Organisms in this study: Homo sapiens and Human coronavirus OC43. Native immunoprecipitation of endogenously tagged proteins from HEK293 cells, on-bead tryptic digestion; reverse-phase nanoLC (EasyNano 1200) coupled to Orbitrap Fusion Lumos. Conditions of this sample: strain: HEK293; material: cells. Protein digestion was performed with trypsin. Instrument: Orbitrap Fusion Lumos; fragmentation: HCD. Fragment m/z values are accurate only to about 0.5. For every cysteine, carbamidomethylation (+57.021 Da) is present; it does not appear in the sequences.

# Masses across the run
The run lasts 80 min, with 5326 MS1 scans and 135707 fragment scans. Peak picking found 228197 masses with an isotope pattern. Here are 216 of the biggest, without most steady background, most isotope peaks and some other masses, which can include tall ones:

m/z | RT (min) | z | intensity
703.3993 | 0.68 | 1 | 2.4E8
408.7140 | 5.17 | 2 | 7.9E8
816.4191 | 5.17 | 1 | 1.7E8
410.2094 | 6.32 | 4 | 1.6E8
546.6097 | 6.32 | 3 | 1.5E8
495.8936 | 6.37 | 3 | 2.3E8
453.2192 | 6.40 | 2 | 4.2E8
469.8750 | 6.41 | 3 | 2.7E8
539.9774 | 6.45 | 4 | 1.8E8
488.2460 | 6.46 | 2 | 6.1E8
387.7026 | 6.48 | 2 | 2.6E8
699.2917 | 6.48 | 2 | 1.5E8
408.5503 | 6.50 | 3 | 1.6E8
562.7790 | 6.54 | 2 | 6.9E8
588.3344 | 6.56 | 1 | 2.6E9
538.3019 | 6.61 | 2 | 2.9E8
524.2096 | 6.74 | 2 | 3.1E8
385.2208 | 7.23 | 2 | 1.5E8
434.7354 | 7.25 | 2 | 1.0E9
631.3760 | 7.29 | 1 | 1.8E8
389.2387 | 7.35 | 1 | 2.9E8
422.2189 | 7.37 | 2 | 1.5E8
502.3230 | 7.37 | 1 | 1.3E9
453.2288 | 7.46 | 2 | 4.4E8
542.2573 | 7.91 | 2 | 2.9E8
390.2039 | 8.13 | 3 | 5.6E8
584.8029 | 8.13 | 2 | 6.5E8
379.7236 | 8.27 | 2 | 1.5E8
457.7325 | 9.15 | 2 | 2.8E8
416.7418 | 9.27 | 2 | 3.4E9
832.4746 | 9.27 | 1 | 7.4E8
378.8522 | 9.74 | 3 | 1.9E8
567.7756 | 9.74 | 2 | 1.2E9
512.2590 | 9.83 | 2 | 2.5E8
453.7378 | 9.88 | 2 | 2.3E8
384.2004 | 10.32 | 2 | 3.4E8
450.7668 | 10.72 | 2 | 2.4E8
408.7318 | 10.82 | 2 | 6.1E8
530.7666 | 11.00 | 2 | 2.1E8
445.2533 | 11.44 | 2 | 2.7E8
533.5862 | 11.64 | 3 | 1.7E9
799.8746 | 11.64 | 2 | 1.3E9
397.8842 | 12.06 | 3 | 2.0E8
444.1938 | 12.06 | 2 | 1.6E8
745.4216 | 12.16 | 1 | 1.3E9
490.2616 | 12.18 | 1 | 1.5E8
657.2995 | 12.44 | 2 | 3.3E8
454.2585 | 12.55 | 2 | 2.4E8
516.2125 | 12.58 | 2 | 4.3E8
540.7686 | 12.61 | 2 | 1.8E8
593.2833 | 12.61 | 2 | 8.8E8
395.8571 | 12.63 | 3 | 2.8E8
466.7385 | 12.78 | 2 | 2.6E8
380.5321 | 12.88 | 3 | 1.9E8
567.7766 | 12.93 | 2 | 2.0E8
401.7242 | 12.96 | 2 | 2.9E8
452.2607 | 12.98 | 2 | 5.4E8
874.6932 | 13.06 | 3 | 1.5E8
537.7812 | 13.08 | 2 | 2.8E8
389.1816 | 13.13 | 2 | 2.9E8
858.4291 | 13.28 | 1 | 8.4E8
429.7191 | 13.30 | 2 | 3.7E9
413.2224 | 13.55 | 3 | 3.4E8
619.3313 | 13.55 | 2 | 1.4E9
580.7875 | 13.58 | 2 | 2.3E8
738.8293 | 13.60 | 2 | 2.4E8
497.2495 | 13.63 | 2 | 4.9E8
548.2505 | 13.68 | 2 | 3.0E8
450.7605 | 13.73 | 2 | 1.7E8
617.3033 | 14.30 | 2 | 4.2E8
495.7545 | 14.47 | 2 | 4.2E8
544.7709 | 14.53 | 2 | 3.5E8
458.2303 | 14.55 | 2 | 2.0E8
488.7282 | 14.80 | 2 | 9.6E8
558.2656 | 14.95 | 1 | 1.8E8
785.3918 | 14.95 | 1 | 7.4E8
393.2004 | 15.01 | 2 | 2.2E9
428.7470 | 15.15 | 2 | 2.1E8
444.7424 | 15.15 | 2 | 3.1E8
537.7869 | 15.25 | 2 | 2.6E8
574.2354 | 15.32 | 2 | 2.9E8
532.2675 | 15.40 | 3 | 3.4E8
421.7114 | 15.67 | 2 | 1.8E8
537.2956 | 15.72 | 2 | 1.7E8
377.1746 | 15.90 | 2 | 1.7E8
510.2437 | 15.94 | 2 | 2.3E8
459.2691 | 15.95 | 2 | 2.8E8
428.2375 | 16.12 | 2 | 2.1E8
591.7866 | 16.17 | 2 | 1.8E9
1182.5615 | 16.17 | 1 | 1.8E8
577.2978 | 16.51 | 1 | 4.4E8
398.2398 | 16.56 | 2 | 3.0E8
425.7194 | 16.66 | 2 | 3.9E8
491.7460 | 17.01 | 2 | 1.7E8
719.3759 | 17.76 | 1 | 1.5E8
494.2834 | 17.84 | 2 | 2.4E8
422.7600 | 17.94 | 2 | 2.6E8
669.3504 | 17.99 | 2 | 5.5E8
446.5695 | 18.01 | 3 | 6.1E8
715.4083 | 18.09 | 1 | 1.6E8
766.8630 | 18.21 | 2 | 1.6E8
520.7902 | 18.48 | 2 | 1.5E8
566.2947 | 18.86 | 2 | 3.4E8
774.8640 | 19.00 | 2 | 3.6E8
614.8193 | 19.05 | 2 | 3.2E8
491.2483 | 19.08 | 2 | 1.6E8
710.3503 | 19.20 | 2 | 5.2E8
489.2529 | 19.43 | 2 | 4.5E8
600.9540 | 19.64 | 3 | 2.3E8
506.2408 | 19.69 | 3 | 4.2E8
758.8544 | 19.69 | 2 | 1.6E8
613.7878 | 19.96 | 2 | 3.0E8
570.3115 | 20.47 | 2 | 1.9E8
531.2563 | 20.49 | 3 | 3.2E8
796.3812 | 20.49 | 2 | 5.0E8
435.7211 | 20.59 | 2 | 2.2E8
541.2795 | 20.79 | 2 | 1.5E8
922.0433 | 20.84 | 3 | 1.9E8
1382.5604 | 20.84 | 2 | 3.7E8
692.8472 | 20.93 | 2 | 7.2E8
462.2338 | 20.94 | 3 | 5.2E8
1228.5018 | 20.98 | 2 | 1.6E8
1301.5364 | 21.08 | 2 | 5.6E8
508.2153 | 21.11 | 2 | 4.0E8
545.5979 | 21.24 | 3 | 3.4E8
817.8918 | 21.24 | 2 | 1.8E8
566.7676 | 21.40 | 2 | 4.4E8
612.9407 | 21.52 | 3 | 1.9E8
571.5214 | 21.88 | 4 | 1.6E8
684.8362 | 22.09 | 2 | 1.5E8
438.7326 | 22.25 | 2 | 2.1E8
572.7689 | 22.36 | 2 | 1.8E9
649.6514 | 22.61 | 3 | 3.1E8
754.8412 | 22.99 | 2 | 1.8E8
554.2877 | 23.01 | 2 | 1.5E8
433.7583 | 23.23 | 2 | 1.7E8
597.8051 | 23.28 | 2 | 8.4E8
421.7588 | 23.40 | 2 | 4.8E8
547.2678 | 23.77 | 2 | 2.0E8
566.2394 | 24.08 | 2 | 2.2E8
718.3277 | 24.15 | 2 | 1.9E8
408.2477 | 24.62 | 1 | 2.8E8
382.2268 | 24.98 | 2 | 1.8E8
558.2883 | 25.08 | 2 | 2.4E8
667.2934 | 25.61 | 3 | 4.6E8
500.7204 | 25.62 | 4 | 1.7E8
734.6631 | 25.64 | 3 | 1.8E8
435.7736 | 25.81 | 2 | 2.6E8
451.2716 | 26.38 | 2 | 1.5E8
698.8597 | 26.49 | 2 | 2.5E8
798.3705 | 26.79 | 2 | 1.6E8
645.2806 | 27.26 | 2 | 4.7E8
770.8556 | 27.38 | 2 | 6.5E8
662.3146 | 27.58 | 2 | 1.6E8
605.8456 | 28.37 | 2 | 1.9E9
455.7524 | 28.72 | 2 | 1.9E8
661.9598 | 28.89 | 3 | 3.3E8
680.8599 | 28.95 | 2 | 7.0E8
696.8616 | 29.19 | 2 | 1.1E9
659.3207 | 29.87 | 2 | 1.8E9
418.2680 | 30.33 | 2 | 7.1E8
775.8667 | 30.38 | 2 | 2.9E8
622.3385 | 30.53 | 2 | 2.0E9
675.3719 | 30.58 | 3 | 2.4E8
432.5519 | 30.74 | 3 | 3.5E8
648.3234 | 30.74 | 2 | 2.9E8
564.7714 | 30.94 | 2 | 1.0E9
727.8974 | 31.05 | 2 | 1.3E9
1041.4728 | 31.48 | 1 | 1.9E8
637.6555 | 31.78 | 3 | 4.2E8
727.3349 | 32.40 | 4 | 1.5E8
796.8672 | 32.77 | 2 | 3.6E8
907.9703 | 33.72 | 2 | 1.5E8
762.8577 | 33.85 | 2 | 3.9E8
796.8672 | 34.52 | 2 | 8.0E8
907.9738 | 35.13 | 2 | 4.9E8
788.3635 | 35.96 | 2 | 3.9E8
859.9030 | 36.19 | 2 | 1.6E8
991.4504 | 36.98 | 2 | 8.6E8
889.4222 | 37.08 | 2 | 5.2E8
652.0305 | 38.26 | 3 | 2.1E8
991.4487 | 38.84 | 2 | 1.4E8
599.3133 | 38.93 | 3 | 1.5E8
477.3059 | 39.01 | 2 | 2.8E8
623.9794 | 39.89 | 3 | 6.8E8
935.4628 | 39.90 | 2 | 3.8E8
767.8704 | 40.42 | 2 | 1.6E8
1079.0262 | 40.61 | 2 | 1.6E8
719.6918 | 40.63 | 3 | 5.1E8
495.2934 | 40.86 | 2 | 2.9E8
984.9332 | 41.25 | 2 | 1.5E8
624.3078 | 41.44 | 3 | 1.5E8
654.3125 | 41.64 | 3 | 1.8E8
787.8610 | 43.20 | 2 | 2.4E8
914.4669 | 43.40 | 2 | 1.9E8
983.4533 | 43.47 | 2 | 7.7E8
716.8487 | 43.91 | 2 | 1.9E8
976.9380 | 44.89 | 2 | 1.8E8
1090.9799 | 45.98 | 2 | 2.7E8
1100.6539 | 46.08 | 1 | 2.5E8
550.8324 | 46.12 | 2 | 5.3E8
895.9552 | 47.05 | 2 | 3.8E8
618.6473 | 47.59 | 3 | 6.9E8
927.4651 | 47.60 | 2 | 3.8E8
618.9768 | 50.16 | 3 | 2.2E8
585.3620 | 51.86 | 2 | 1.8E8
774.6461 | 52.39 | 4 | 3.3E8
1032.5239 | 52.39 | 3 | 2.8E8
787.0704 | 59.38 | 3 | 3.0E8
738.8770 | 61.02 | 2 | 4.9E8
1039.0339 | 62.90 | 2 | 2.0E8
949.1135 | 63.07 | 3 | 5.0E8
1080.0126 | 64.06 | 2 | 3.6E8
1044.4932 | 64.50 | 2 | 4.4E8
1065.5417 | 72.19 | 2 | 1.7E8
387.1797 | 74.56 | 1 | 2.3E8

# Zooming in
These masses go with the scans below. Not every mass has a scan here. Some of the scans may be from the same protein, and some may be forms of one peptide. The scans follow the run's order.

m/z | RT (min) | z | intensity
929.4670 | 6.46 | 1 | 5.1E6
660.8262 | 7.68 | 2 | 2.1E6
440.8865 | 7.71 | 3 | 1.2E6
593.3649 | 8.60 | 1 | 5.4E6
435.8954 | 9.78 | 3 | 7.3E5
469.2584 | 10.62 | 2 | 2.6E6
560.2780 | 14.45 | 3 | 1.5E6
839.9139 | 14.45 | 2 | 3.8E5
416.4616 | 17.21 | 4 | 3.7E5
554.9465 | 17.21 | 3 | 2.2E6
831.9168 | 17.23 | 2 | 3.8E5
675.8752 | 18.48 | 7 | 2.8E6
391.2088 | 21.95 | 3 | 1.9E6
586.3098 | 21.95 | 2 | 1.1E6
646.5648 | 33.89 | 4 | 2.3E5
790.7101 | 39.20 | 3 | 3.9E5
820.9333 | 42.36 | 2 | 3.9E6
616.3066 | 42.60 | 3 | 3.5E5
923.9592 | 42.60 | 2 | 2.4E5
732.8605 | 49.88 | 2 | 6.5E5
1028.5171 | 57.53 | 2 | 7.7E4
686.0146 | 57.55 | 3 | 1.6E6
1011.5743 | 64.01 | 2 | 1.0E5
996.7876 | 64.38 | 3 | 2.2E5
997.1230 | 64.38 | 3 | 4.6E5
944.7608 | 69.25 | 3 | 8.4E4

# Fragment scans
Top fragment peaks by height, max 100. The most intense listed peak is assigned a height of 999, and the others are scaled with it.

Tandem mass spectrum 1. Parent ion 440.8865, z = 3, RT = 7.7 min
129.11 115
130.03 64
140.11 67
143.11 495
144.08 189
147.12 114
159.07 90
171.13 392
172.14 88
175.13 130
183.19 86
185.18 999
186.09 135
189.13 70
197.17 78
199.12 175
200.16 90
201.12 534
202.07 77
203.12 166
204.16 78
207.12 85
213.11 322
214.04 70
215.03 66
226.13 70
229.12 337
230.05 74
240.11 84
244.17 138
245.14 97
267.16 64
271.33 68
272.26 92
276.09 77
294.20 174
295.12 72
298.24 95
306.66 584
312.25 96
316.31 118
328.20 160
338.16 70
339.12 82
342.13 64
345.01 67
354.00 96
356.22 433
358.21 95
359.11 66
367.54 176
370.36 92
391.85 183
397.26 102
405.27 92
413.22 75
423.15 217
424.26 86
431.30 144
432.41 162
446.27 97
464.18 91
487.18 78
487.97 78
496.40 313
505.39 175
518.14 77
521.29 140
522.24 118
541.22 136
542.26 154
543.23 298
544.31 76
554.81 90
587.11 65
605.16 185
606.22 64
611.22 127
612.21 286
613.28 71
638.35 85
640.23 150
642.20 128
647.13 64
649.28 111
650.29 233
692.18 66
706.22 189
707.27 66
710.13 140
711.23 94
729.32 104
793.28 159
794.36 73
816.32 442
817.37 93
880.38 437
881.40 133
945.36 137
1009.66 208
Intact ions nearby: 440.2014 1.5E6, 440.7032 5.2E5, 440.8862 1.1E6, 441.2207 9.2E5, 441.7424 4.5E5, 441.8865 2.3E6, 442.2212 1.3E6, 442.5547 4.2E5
Explained peaks: 129.11 is y1-H2O | 147.12 is y1 | 185.18 is a2 | 213.11 is b2 | 276.09 is y2-H2O | 294.20 is y2 or b3-H2O | 312.25 is b3 | 354.00 is y6++ | 397.26 is y7++ | 423.15 is b4-H2O | 424.26 is b4-H2O isotope | 431.30 is y3 | 505.39 is y9++ or b10-H2O++ | 518.14 is y4 | 554.81 is y10++ | 605.16 is y5 | 606.22 is y5 isotope | 706.22 is y6 | 707.27 is y6 isotope | 793.28 is y7 | 794.36 is y7 isotope | 880.38 is y8 | 881.40 is y8 isotope
Likeliest peptide: LVVESSTSSHM[Oxidation]K
Confidence in the match: almost certain, 99%
Source protein: Rapamycin-insensitive companion of mTOR (RICTOR, Q6R327)

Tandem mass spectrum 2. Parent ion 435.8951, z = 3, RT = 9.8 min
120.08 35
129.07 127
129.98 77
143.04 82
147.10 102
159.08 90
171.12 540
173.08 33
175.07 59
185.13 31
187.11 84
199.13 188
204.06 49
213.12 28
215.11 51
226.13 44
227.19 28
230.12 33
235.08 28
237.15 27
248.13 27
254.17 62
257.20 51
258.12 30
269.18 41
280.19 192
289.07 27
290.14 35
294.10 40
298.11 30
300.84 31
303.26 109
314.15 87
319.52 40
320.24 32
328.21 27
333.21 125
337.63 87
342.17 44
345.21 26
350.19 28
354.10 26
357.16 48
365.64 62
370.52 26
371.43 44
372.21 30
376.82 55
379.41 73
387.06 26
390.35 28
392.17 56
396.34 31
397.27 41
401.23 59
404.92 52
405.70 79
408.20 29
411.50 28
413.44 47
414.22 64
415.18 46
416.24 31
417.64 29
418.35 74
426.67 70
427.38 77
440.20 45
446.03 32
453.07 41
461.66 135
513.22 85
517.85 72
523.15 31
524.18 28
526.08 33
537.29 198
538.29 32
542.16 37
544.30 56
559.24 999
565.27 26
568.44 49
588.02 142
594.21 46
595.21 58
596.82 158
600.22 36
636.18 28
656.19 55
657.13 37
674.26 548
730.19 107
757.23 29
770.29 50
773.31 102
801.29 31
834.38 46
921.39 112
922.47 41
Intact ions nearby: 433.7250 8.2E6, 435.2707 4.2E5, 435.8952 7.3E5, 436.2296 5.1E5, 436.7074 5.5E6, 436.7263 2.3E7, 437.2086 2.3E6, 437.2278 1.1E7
Explained peaks: 129.07 is y1-H2O | 143.04 is a2 | 147.10 is y1 | 171.12 is b2 | 254.17 is b3-H2O | 303.26 is y3 | 337.63 is y6++ | 440.20 is y4 | 461.66 is y8++ | 537.29 is y5 | 538.29 is y5 isotope | 559.24 is y10-H2O++ | 588.02 is y11-H2O++ | 596.82 is y11++ | 674.26 is y6 | 834.38 is y7 | 921.39 is y8 | 922.47 is y8 isotope
Likeliest peptide: IGTLSCHPHGVK
Confidence in the match: almost certain, 99%
Source protein: Rapamycin-insensitive companion of mTOR (RICTOR, Q6R327)

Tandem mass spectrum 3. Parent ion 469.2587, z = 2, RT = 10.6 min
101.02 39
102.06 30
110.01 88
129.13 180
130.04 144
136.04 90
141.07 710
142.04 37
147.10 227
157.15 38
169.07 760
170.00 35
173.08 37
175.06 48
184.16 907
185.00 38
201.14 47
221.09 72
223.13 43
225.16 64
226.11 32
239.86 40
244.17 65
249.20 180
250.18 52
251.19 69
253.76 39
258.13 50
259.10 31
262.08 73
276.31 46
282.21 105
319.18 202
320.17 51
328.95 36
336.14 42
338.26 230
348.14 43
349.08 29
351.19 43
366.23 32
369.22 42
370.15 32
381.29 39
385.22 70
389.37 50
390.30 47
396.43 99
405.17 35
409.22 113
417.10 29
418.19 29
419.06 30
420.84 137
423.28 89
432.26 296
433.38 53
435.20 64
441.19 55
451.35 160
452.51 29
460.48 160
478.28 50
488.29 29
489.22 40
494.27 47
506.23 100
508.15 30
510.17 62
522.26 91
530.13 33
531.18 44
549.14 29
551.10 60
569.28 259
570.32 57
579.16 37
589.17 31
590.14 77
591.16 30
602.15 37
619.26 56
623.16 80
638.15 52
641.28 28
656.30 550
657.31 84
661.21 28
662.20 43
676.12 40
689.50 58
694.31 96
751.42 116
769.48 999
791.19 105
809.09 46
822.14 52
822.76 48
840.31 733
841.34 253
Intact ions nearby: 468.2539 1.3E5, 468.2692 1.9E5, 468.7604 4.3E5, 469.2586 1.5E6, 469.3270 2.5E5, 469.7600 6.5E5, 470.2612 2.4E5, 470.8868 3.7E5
Explained peaks: 110.01 is imm. H | 129.13 is y1-H2O | 141.07 is a2 | 147.10 is y1 | 169.07 is b2 | 262.08 is y2 | 282.21 is b3 | 319.18 is y3 | 351.19 is b4-H2O | 369.22 is b4 | 396.43 is b8++ | 420.84 is y8++ | 432.26 is y4 | 433.38 is y4 isotope | 460.48 is prec-H2O++ | 488.29 is b5-H2O | 506.23 is b5 | 569.28 is y5 | 570.32 is y5 isotope | 619.26 is b6 | 656.30 is y6 | 657.31 is y6 isotope | 751.42 is y7-H2O | 769.48 is y7 | 840.31 is y8 | 841.34 is y8 isotope
Likeliest peptide: PALSHLGDK
Confidence in the match: almost certain, 99%
Source protein: Rapamycin-insensitive companion of mTOR (RICTOR, Q6R327)

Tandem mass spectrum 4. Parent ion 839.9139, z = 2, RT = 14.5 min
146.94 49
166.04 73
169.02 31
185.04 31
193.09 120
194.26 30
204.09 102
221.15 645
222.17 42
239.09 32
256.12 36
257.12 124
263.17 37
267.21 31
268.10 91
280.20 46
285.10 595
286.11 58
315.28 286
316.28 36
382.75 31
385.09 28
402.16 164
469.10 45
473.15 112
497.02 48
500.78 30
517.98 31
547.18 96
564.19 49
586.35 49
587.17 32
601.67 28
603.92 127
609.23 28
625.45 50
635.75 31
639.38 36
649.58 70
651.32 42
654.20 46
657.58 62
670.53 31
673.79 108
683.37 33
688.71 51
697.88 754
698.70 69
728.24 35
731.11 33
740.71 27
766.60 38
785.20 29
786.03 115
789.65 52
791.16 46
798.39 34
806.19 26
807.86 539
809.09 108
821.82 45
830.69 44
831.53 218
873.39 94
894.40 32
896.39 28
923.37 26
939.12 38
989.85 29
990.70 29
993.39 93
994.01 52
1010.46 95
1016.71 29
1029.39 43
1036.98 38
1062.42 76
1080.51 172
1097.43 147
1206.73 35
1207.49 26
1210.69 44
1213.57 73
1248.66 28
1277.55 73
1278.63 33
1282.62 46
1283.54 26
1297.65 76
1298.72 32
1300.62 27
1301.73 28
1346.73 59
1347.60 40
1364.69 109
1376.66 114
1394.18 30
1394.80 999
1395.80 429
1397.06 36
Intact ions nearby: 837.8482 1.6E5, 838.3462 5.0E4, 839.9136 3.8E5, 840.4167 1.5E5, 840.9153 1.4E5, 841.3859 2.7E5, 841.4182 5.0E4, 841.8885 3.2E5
Explained peaks: 146.94 is y1 | 257.12 is a2 | 285.10 is b2 | 315.28 is y3 | 402.16 is y4 | 469.10 is b4 | 473.15 is y5 | 547.18 is b10++ | 564.19 is b5-H2O | 586.35 is y6 | 603.92 is b11++ | 651.32 is b6-H2O | 697.88 is y14++ | 806.19 is b7 | 873.39 is y9 | 993.39 is y10-NH3 | 1010.46 is y10 | 1080.51 is y11-NH3 | 1097.43 is y11 | 1210.69 is y12 | 1277.55 is b12 | 1278.63 is b12 isotope | 1297.65 is y13 | 1298.72 is y13 isotope | 1364.69 is b13 | 1376.66 is y14-H2O | 1394.80 is y14 | 1395.80 is y14 isotope
Likeliest peptide: M[Oxidation]HPSLSHSEALASPAK
Confidence in the match: almost certain, 99%
Source protein: Rapamycin-insensitive companion of mTOR (RICTOR, Q6R327)

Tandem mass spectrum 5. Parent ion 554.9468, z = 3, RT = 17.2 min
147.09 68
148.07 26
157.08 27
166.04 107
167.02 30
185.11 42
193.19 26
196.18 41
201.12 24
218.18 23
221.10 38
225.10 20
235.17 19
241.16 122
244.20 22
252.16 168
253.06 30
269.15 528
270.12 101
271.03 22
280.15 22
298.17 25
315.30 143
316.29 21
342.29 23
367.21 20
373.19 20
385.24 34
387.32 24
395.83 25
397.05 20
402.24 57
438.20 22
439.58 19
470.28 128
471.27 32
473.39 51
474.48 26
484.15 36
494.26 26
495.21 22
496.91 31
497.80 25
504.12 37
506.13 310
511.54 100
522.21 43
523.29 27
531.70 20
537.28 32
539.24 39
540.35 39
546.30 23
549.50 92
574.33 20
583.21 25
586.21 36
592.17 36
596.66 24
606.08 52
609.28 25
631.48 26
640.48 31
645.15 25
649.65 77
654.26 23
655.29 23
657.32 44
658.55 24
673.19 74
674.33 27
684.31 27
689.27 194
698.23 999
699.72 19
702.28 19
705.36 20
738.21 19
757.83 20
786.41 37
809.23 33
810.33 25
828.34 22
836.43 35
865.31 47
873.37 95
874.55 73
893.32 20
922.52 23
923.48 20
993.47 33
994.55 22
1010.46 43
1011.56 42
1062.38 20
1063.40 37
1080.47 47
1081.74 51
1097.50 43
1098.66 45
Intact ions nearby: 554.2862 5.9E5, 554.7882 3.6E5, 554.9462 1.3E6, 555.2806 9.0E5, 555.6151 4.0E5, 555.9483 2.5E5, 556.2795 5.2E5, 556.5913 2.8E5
Compared with scan 4, this peptide measures about 15.99 Da lighter. The peaks in common include that scan's y1, y3, y4, y5, y9, y10, y11 and y14++. Moved by the same mass: scan 4's b2 to 269.15.
Explained peaks: 147.09 is y1 | 218.18 is y2 | 241.16 is a2 | 252.16 is b2-NH3 | 269.15 is b2 | 315.30 is y3 | 402.24 is y4 | 473.39 is y5 | 506.13 is y10++ | 511.54 is y15+++ | 549.50 is y11++ | 657.32 is y7 | 689.27 is y14-H2O++ or y14-NH3++ | 698.23 is y14++ | 786.41 is y8 | 873.37 is y9 | 1010.46 is y10 | 1097.50 is y11
Likeliest peptide: MHPSLSHSEALASPAK
Confidence in the match: almost certain, 99%
Source protein: Rapamycin-insensitive companion of mTOR (RICTOR, Q6R327)

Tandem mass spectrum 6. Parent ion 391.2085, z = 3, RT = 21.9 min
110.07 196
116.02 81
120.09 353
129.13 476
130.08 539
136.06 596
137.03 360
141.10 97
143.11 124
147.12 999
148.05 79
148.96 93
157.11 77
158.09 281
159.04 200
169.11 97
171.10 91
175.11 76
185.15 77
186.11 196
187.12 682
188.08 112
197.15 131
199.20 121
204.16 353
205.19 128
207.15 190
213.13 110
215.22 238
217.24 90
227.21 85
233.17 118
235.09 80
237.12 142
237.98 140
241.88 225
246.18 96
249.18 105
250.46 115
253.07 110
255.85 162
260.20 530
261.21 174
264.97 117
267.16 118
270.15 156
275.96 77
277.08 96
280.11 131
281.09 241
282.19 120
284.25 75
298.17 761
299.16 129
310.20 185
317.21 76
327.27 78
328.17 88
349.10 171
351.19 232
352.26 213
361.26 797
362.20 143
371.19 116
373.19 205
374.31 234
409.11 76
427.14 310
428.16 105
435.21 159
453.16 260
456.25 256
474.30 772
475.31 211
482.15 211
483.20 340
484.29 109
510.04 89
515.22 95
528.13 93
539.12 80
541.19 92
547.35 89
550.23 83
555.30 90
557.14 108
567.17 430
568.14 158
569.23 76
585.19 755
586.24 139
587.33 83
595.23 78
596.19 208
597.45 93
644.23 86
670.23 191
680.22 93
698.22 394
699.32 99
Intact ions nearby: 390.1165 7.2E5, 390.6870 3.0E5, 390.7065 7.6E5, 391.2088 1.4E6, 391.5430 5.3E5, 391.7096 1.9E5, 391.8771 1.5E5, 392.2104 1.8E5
Explained peaks: 110.07 is imm. H | 129.13 is y1-H2O | 147.12 is y1 | 260.20 is y2 | 270.15 is a2 | 280.11 is b2-H2O | 284.25 is b5-H2O++ | 298.17 is b2 | 361.26 is y3 | 362.20 is y3 isotope | 409.11 is b3-H2O | 427.14 is b3 | 428.16 is b3 isotope | 474.30 is y4 | 475.31 is y4 isotope | 528.13 is b4 | 585.19 is b5 | 586.24 is b5 isotope | 698.22 is b6 | 699.32 is b6 isotope
Likeliest peptide: CHETGLLTIK
Confidence in the match: almost certain, 99%
Source protein: Rapamycin-insensitive companion of mTOR (RICTOR, Q6R327)

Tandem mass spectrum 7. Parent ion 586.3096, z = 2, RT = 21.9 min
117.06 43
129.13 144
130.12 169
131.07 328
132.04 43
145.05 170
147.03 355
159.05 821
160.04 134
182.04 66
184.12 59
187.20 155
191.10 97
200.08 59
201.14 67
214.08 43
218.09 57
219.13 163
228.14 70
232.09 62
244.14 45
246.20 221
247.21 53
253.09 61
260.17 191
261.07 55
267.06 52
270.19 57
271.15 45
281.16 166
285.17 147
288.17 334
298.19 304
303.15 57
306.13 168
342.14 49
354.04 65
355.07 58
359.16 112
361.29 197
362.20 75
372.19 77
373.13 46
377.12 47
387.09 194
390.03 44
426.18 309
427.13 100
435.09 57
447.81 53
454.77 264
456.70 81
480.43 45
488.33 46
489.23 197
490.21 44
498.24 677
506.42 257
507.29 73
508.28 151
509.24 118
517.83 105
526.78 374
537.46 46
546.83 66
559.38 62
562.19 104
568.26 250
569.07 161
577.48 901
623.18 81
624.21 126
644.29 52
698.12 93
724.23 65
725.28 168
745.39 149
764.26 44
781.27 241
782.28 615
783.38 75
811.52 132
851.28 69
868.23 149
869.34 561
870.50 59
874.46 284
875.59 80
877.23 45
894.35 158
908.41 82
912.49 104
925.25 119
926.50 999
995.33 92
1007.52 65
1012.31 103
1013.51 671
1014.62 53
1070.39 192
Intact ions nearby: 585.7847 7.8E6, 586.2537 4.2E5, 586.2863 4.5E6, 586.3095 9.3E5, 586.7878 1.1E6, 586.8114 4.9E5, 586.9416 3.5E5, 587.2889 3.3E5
Same neutral mass as scan 6, at another charge and at about the same time. Recurring here: scan 6's b2, b6, y1, y2 and y3.
Explained peaks: 129.13 is y1-H2O | 130.12 is y1-NH3 | 147.03 is y1 | 260.17 is y2 | 270.19 is a2 | 298.19 is b2 | 361.29 is y3 | 506.42 is y9++ | 577.48 is prec-H2O++ | 644.29 is y6 | 698.12 is b6 | 745.39 is y7 | 811.52 is b7 | 874.46 is y8 | 875.59 is y8 isotope | 894.35 is b8-H2O | 912.49 is b8 | 1007.52 is b9-H2O
Likeliest peptide: CHETGLLTIK
Confidence in the match: almost certain, 99%
Source protein: Rapamycin-insensitive companion of mTOR (RICTOR, Q6R327)

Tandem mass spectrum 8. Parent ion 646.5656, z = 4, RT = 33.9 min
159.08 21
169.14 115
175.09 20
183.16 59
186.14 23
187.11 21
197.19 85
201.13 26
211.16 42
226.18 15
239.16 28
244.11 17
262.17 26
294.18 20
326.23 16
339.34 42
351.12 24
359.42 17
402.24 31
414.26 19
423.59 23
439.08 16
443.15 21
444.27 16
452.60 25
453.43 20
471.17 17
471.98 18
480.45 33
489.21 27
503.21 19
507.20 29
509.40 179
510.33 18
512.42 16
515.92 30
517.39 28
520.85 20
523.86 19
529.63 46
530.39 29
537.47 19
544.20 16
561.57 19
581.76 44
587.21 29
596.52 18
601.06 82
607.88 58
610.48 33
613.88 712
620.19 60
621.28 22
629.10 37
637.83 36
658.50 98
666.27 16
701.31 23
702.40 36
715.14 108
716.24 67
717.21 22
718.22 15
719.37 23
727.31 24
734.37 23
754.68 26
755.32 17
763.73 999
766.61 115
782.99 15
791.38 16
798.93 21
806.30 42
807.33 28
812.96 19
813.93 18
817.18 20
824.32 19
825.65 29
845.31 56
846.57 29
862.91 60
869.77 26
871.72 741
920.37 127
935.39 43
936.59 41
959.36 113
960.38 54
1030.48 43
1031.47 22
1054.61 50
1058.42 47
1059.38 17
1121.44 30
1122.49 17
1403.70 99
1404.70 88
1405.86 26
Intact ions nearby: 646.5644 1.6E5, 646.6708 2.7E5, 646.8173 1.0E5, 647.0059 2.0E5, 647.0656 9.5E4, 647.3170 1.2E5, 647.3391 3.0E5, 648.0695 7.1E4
Explained peaks: 186.14 is a2 | 197.19 is b2-NH3 | 402.24 is y3 | 443.15 is b4 | 509.40 is y13+++ | 517.39 is y4 | 601.06 is y10++ | 658.50 is y11++ | 701.31 is y6 | 715.14 is y12++ | 763.73 is y13++ | 845.31 is b8 | 959.36 is b9 | 960.38 is b9 isotope | 1058.42 is b10 | 1059.38 is b10 isotope
Likeliest peptide: GRNDSGEENVPLDLTREPSDNLR
Confidence in the match: almost certain, 99%
Source protein: Rapamycin-insensitive companion of mTOR (RICTOR, Q6R327)

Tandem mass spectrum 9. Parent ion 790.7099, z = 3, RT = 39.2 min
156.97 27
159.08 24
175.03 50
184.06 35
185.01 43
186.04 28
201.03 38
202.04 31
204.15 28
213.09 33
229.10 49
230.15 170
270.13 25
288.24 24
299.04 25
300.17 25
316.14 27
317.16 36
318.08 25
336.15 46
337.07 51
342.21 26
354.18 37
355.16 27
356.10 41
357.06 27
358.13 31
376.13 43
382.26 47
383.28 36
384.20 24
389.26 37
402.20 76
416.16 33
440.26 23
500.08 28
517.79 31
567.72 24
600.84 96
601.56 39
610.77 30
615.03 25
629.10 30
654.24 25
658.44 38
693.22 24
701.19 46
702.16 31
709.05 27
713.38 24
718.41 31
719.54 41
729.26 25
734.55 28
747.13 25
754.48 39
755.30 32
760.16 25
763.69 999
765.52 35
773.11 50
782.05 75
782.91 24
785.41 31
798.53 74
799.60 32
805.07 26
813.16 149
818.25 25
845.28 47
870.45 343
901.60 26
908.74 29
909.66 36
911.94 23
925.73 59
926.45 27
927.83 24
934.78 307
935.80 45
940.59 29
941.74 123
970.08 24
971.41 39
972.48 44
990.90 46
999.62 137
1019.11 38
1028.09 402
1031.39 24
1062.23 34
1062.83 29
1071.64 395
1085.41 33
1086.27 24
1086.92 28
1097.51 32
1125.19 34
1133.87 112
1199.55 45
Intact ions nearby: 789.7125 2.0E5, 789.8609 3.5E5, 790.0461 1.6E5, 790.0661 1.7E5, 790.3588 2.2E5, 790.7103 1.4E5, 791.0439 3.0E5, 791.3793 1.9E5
Compared with scan 8, this peptide measures about 213.13 Da lighter. Shared peaks include that scan's y3, y10++ and y13++. Shifted by that mass: that scan's b4 to 230.15 (b2 here), b10 to 845.28 (b8 here).
Explained peaks: 175.03 is y1 | 230.15 is b2 | 288.24 is y2 | 317.16 is b3 | 402.20 is y3 | 600.84 is y10++ | 763.69 is y13++ | 813.16 is y14++ | 845.28 is b8 | 870.45 is y15++ | 934.78 is y16++
Likeliest peptide: NDSGEENVPLDLTREPSDNLR
Confidence in the match: almost certain, 99%
Source protein: Rapamycin-insensitive companion of mTOR (RICTOR, Q6R327)

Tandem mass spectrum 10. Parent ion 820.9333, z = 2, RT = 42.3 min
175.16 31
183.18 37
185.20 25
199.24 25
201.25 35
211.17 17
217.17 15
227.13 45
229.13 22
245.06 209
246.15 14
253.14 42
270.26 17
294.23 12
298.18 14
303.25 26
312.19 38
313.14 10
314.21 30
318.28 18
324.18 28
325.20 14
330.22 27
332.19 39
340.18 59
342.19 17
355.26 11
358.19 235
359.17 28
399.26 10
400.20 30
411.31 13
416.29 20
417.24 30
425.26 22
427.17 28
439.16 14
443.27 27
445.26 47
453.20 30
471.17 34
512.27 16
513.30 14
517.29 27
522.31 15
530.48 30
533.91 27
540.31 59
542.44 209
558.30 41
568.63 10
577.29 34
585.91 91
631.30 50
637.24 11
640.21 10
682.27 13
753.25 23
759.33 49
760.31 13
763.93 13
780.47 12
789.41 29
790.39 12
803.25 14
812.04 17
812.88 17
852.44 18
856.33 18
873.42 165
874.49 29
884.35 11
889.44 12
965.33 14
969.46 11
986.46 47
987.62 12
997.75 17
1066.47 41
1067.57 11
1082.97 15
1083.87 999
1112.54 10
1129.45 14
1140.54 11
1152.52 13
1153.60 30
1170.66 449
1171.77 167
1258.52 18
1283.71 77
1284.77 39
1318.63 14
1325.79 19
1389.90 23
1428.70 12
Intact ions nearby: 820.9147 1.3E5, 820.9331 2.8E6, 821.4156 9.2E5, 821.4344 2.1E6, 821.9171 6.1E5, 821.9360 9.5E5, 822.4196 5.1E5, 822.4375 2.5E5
Explained peaks: 175.16 is y1 | 227.13 is b2-H2O | 245.06 is b2 | 303.25 is y2 | 330.22 is a3 | 340.18 is b3-H2O | 358.19 is b3 | 359.17 is b3 isotope | 416.29 is y3 | 443.27 is a4 | 453.20 is b4-H2O | 471.17 is b4 | 517.29 is y4 | 540.31 is b5-H2O | 542.44 is y9++ | 558.30 is b5 | 585.91 is y10++ | 631.30 is y5 | 759.33 is y6 | 760.31 is y6 isotope | 873.42 is y7 | 874.49 is y7 isotope | 986.46 is y8 | 987.62 is y8 isotope | 1066.47 is y9-NH3 | 1067.57 is y9-NH3 isotope | 1153.60 is y10-NH3 | 1170.66 is y10 | 1171.77 is y10 isotope | 1283.71 is y11 | 1284.77 is y11 isotope
Likeliest peptide: EDLLSPINQNTLQR
Confidence in the match: almost certain, 99%
Source protein: Rapamycin-insensitive companion of mTOR (RICTOR, Q6R327)

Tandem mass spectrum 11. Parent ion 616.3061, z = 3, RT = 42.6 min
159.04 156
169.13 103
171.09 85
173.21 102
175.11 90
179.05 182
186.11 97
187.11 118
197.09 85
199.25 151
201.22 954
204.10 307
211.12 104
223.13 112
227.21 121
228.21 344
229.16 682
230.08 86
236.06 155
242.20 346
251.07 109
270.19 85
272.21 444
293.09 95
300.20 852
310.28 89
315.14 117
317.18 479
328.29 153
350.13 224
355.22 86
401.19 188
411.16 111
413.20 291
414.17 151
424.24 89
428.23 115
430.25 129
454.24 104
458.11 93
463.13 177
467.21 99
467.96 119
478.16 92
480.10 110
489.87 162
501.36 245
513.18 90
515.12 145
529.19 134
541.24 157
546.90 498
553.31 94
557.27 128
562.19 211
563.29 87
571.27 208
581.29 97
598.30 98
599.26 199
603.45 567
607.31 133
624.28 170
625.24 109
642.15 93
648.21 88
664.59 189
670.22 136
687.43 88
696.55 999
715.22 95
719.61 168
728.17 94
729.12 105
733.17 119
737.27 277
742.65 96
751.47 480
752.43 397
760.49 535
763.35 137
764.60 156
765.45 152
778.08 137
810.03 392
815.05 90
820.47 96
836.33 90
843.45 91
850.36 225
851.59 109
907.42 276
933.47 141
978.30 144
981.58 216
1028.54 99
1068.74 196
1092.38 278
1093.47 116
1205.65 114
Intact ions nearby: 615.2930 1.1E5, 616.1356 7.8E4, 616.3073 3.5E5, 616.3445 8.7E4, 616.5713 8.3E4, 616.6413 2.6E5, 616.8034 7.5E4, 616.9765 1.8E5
Explained peaks: 159.04 is imm. W | 175.11 is y1 | 201.22 is a2 or y3++ | 211.12 is b2-H2O | 229.16 is b2 | 300.20 is a3 | 328.29 is b3 | 401.19 is y3 | 454.24 is y8++ | 489.87 is y9++ | 529.19 is y4 | 546.90 is y10++ | 603.45 is y11++ | 624.28 is b5-H2O | 696.55 is y12++ | 733.17 is y6 | 760.49 is y13++ | 810.03 is y14++ | 820.47 is y7 | 907.42 is y8 | 1092.38 is y10 | 1093.47 is y10 isotope | 1205.65 is y11
Likeliest peptide: DIVQWLNASSGM[Oxidation]KPER
Confidence in the match: almost certain, 99%
Source protein: Rapamycin-insensitive companion of mTOR (RICTOR, Q6R327)

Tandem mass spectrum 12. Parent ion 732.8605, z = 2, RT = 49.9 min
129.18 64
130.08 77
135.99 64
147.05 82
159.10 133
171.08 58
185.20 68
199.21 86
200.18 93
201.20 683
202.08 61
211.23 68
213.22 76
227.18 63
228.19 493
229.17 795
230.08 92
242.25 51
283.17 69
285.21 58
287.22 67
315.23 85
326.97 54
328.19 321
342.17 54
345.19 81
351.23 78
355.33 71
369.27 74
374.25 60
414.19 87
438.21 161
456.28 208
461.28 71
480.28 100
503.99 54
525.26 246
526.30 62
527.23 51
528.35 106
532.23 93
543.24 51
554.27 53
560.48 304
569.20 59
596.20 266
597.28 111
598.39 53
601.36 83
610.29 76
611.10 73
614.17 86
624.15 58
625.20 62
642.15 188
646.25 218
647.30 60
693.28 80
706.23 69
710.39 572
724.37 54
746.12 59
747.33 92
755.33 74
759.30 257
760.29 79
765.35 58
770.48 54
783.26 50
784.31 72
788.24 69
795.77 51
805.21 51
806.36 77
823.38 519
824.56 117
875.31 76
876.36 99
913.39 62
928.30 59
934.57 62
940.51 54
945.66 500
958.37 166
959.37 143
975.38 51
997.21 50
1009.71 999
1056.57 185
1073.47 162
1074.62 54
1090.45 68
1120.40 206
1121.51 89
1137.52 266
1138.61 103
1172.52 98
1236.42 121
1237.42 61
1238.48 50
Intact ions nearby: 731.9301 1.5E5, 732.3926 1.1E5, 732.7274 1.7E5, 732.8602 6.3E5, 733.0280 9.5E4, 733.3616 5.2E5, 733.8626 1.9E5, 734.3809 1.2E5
Against scan 11, the neutral mass is about 382.19 Da lighter. Recurring here: scan 11's b2 and b3. Moved by the same mass: scan 11's y4 to 147.05 (y1 here), y6 to 351.23 (y3 here), y8 to 525.26 (y5 here), y10 to 710.39 (y7 here), y11 to 823.38 (y8 here).
Explained peaks: 129.18 is y1-H2O | 130.08 is y1-NH3 | 147.05 is y1 | 159.10 is imm. W | 201.20 is a2 | 211.23 is b2-H2O | 229.17 is b2 | 328.19 is b3 | 351.23 is y3 | 438.21 is y4 or b4-H2O | 456.28 is b4 | 525.26 is y5 | 526.30 is y5 isotope | 560.48 is y10-H2O++ | 596.20 is y6 | 597.28 is y6 isotope | 693.28 is y7-NH3 | 710.39 is y7 | 755.33 is b6 | 806.36 is y8-NH3 | 823.38 is y8 | 824.56 is y8 isotope | 940.51 is b8 | 1137.52 is y10 | 1138.61 is y10 isotope
Likeliest peptide: DIVQWLNASSGM[Oxidation]K
Confidence in the match: almost certain, 99%
Source protein: Rapamycin-insensitive companion of mTOR (RICTOR, Q6R327)

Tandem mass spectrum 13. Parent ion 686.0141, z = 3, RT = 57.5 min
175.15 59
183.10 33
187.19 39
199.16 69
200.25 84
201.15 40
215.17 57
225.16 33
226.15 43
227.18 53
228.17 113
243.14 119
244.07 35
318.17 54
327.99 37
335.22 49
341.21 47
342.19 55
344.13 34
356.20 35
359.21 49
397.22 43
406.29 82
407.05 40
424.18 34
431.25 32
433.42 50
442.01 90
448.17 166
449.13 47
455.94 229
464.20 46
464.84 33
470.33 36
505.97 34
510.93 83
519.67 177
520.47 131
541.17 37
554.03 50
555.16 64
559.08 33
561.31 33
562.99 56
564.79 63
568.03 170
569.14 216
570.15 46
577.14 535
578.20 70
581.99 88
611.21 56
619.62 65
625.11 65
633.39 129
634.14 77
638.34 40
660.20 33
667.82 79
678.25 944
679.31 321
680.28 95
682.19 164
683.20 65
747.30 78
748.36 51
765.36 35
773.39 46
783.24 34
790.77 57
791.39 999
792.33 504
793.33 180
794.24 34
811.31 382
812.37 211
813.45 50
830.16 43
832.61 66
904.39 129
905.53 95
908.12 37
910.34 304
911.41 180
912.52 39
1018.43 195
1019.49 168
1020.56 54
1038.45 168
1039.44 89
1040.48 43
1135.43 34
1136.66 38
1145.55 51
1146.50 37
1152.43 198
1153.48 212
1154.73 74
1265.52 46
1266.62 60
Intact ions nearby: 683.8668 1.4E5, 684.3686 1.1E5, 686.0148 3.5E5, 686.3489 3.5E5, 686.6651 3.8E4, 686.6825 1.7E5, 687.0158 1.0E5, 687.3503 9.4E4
Explained peaks: 175.15 is y1 | 406.29 is b7++ | 448.17 is y3 | 449.13 is y3 isotope | 455.94 is b8++ or b4 | 510.93 is b9-H2O++ | 519.67 is b9++ | 569.14 is b5 | 570.15 is b5 isotope | 577.14 is y4 | 578.20 is y4 isotope | 633.39 is b11++ or y15+++ | 660.20 is y5-H2O | 678.25 is y5 | 679.31 is y5 isotope | 682.19 is b6 | 683.20 is b6 isotope | 791.39 is y6 | 792.33 is y6 isotope | 811.31 is b7 | 812.37 is b7 isotope | 904.39 is y7 | 905.53 is y7 isotope | 910.34 is b8 | 911.41 is b8 isotope | 1018.43 is y8 | 1038.45 is b9 | 1039.44 is b9 isotope | 1152.43 is b10 | 1265.52 is b11
Likeliest peptide: TGCHLLEVQNIITELCR
Confidence in the match: almost certain, 99%
Source protein: Rapamycin-insensitive companion of mTOR (RICTOR, Q6R327)

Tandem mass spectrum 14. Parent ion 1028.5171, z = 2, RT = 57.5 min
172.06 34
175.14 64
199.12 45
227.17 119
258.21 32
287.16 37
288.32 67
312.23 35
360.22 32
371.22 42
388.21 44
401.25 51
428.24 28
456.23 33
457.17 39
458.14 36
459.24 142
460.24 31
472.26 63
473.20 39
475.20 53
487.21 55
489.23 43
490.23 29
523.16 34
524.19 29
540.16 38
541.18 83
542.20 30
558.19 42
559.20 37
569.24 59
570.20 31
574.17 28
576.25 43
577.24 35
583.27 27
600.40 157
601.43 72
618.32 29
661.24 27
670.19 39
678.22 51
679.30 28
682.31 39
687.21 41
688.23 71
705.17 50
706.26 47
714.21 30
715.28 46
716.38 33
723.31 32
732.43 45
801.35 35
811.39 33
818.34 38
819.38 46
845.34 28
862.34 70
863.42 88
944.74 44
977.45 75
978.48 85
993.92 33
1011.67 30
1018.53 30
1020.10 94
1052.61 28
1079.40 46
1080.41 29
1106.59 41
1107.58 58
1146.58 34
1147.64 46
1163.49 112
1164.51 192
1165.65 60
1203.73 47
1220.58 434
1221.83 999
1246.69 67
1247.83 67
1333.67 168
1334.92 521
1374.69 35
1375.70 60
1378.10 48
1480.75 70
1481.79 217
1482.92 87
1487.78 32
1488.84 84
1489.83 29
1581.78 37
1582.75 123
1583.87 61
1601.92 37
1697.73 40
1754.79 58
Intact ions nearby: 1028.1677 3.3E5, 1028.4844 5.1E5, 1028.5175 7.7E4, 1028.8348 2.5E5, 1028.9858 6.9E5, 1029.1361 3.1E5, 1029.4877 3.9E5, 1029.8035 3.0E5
Same neutral mass as scan 13, at another charge and at about the same time. The peaks in common include that scan's b5, b6, b7, y1, y5 and y8.
Explained peaks: 175.14 is y1 | 428.24 is a4 | 456.23 is b4 | 541.18 is a5 | 569.24 is b5 | 661.24 is y5-NH3 | 678.22 is y5 | 679.30 is y5 isotope | 682.31 is b6 | 811.39 is b7 | 978.48 is y16++ | 1018.53 is y8 | 1146.58 is y9 | 1374.69 is y11 | 1487.78 is y12 | 1582.75 is y13-H2O
Likeliest peptide: TGCHLLEVQNIITELCR
Confidence in the match: highly likely, 90%
Source protein: Rapamycin-insensitive companion of mTOR (RICTOR, Q6R327)

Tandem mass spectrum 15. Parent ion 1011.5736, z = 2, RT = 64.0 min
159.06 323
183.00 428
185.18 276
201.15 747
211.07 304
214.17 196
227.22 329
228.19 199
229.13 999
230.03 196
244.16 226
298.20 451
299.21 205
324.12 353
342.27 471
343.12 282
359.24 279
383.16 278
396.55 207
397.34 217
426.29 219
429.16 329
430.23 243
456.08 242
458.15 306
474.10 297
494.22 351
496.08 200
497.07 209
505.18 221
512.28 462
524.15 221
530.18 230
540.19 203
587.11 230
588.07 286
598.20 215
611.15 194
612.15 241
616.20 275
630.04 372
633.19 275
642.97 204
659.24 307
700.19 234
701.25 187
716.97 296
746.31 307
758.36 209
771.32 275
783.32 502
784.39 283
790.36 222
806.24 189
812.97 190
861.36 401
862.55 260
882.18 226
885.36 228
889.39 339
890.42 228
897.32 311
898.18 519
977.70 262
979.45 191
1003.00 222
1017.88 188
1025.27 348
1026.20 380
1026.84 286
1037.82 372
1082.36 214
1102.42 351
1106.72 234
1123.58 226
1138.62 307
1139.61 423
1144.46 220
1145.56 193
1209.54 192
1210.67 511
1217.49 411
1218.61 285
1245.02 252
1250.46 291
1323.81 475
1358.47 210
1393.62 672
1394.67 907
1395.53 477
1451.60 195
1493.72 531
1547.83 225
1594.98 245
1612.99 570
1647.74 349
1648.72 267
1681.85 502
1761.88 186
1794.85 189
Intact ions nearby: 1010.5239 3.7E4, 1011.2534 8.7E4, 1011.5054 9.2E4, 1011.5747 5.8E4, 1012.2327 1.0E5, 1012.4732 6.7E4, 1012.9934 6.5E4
Explained peaks: 185.18 is b2 | 298.20 is b3 | 359.24 is y3 | 383.16 is a4 | 458.15 is y4 | 700.19 is b6 | 783.32 is y7 | 784.39 is y7 isotope | 897.32 is y8 | 979.45 is b9-H2O | 1138.62 is y10 | 1209.54 is y11 | 1451.60 is y13 | 1547.83 is b14-NH3
Likeliest peptide: IAIICELALQNPEVVALR
Confidence in the match: highly likely, 90%
Source protein: Rapamycin-insensitive companion of mTOR (RICTOR, Q6R327)

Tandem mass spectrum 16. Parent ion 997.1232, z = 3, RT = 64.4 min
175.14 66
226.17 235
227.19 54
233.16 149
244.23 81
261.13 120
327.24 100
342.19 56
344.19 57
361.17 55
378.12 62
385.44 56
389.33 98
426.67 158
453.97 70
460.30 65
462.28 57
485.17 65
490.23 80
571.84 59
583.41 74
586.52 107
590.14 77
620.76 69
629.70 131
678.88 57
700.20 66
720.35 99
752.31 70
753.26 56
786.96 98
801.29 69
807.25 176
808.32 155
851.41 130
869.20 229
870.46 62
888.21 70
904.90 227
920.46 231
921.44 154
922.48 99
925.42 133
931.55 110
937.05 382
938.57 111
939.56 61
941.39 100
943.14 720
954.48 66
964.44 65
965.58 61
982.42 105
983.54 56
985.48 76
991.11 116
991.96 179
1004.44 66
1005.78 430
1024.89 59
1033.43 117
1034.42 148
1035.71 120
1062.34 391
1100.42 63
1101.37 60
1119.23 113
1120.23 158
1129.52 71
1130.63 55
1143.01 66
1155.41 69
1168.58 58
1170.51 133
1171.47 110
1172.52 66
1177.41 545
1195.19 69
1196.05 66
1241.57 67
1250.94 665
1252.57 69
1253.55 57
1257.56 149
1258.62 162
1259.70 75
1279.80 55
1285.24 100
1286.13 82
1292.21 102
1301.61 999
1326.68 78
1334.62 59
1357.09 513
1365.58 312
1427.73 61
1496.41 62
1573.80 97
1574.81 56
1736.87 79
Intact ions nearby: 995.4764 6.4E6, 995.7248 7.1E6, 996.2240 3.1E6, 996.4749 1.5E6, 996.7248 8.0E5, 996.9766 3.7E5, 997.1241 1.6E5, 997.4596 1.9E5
Explained peaks: -
Likeliest peptide: no confident match

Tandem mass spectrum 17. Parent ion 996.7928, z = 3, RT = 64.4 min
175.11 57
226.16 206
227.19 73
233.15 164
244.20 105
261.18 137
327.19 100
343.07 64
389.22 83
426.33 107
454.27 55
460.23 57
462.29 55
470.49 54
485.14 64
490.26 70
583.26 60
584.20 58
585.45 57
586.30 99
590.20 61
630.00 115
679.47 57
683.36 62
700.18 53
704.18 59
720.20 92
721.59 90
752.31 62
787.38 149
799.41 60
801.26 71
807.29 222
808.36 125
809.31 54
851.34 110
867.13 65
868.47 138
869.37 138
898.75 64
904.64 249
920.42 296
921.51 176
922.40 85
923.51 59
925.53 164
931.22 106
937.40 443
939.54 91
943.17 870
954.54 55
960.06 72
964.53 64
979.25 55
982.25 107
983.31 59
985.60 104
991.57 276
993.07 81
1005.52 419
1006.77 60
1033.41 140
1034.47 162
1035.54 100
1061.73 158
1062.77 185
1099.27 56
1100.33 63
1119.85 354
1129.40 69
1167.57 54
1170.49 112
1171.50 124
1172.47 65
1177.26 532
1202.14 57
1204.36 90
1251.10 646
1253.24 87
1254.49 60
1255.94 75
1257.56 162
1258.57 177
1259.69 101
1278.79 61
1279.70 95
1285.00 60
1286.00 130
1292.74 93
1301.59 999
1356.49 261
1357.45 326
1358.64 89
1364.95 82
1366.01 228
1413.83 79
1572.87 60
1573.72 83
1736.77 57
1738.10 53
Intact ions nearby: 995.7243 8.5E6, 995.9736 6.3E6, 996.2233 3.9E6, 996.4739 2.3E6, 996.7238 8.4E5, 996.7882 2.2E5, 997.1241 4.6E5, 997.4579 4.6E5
Explained peaks: 175.11 is y1 | 233.15 is a2 | 261.18 is b2 | 389.22 is b3 | 490.26 is b4 | 583.26 is y4 | 720.20 is y5 | 752.31 is b6 | 787.38 is y13++ | 807.29 is y6 | 808.36 is y6 isotope | 868.47 is y14++ | 920.42 is y7 | 921.51 is y7 isotope | 1033.41 is y8 | 1061.73 is y17++ | 1167.57 is y19-H2O++ | 1170.49 is y9 | 1257.56 is y10 | 1356.49 is y11 | 1364.95 is y22++
Likeliest peptide: YPQTFDDICLYSEVSHLLSHCTFR
Confidence in the match: almost certain, 99%
Source protein: Rapamycin-insensitive companion of mTOR (RICTOR, Q6R327)

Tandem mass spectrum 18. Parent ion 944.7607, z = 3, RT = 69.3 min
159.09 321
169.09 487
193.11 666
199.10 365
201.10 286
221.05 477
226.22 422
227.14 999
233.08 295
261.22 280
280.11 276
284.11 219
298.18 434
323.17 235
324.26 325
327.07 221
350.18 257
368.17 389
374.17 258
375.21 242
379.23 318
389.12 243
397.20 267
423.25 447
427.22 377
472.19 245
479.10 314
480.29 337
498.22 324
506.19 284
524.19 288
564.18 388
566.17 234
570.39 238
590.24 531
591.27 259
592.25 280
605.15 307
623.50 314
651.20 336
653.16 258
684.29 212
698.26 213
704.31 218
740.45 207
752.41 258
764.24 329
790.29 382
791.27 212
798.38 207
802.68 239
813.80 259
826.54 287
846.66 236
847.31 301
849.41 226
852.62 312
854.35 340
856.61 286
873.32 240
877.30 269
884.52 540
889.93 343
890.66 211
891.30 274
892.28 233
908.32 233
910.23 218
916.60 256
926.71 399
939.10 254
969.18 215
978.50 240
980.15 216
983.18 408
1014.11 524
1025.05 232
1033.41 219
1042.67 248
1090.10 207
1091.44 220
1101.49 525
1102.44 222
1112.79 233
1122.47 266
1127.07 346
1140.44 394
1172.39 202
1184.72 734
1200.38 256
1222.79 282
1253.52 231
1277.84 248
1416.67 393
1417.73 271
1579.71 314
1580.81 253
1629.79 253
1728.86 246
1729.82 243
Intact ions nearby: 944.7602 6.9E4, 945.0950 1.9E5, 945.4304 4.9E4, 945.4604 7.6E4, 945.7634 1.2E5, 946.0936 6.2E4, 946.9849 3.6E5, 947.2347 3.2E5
Against scan 17, the neutral mass is about 156.10 Da lighter. The peaks in common include scan 17's b2 and b3. Shifted by that mass: that scan's y4 to 427.22 (y3 here), y5 to 564.18 (y4 here), y6 to 651.20 (y5 here), y7 to 764.24 (y6 here), y8 to 877.30 (y7 here).
Explained peaks: 233.08 is a2 | 261.22 is b2 | 389.12 is b3 | 427.22 is y3 | 472.19 is b4-H2O | 564.18 is y4 | 651.20 is y5 | 752.41 is b12++ or b6 | 764.24 is y6 | 790.29 is y13++ | 847.31 is y14++ | 849.41 is b7-H2O | 877.30 is y7 | 889.93 is b22+++ | 890.66 is y22+++ | 926.71 is y15++ | 939.10 is prec-H2O+++ | 978.50 is b16++ | 1091.44 is b18++ | 1101.49 is y9 | 1102.44 is y9 isotope | 1122.47 is b9-H2O | 1140.44 is b9 | 1172.39 is y19++ | 1222.79 is y20++ | 1253.52 is b10 | 1416.67 is y12 | 1417.73 is y12 isotope | 1579.71 is y13 | 1580.81 is y13 isotope
Likeliest peptide: YPQTFDDICLYSEVSHLLSHCTF
Confidence in the match: almost certain, 99%
Source protein: Rapamycin-insensitive companion of mTOR (RICTOR, Q6R327)

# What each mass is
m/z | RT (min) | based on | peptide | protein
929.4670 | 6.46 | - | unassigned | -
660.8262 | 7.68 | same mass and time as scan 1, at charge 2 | LVVESSTSSHM[Oxidation]K | RICTOR
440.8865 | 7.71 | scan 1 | LVVESSTSSHM[Oxidation]K | RICTOR
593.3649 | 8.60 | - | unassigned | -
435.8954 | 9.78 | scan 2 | IGTLSCHPHGVK | RICTOR
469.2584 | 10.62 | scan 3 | PALSHLGDK | RICTOR
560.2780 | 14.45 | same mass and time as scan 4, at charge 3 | M[Oxidation]HPSLSHSEALASPAK | RICTOR
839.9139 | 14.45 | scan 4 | M[Oxidation]HPSLSHSEALASPAK | RICTOR
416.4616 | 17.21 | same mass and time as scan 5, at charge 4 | MHPSLSHSEALASPAK | RICTOR
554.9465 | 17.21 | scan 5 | MHPSLSHSEALASPAK | RICTOR
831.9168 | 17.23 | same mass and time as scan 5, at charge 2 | MHPSLSHSEALASPAK | RICTOR
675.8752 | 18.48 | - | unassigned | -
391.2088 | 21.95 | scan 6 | CHETGLLTIK | RICTOR
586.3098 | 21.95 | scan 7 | CHETGLLTIK | RICTOR
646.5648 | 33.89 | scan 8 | GRNDSGEENVPLDLTREPSDNLR | RICTOR
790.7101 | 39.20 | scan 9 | NDSGEENVPLDLTREPSDNLR | RICTOR
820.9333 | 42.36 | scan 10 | EDLLSPINQNTLQR | RICTOR
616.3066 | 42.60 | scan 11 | DIVQWLNASSGM[Oxidation]KPER | RICTOR
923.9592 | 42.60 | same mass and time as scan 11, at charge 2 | DIVQWLNASSGM[Oxidation]KPER | RICTOR
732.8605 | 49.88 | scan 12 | DIVQWLNASSGM[Oxidation]K | RICTOR
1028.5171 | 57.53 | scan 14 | TGCHLLEVQNIITELCR | RICTOR
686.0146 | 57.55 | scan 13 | TGCHLLEVQNIITELCR | RICTOR
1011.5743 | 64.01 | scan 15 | IAIICELALQNPEVVALR | RICTOR
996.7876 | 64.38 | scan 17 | YPQTFDDICLYSEVSHLLSHCTFR | RICTOR
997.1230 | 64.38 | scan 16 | unassigned | -
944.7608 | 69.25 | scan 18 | YPQTFDDICLYSEVSHLLSHCTF | RICTOR

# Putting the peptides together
- Scans 1, 2, 3, 4, 5, 6, 7, 8, 9, 10, 11, 12, 13, 14, 15, 17 and 18: 14 peptides of Rapamycin-insensitive companion of mTOR (RICTOR, Q6R327). These scans cover residues 17-39, 188-205, 629-644, 663-674, 792-800, 891-907, 1203-1214, 1341-1356, 1392-1405, 1631-1640 and 1643-1666 of its 1708 residues.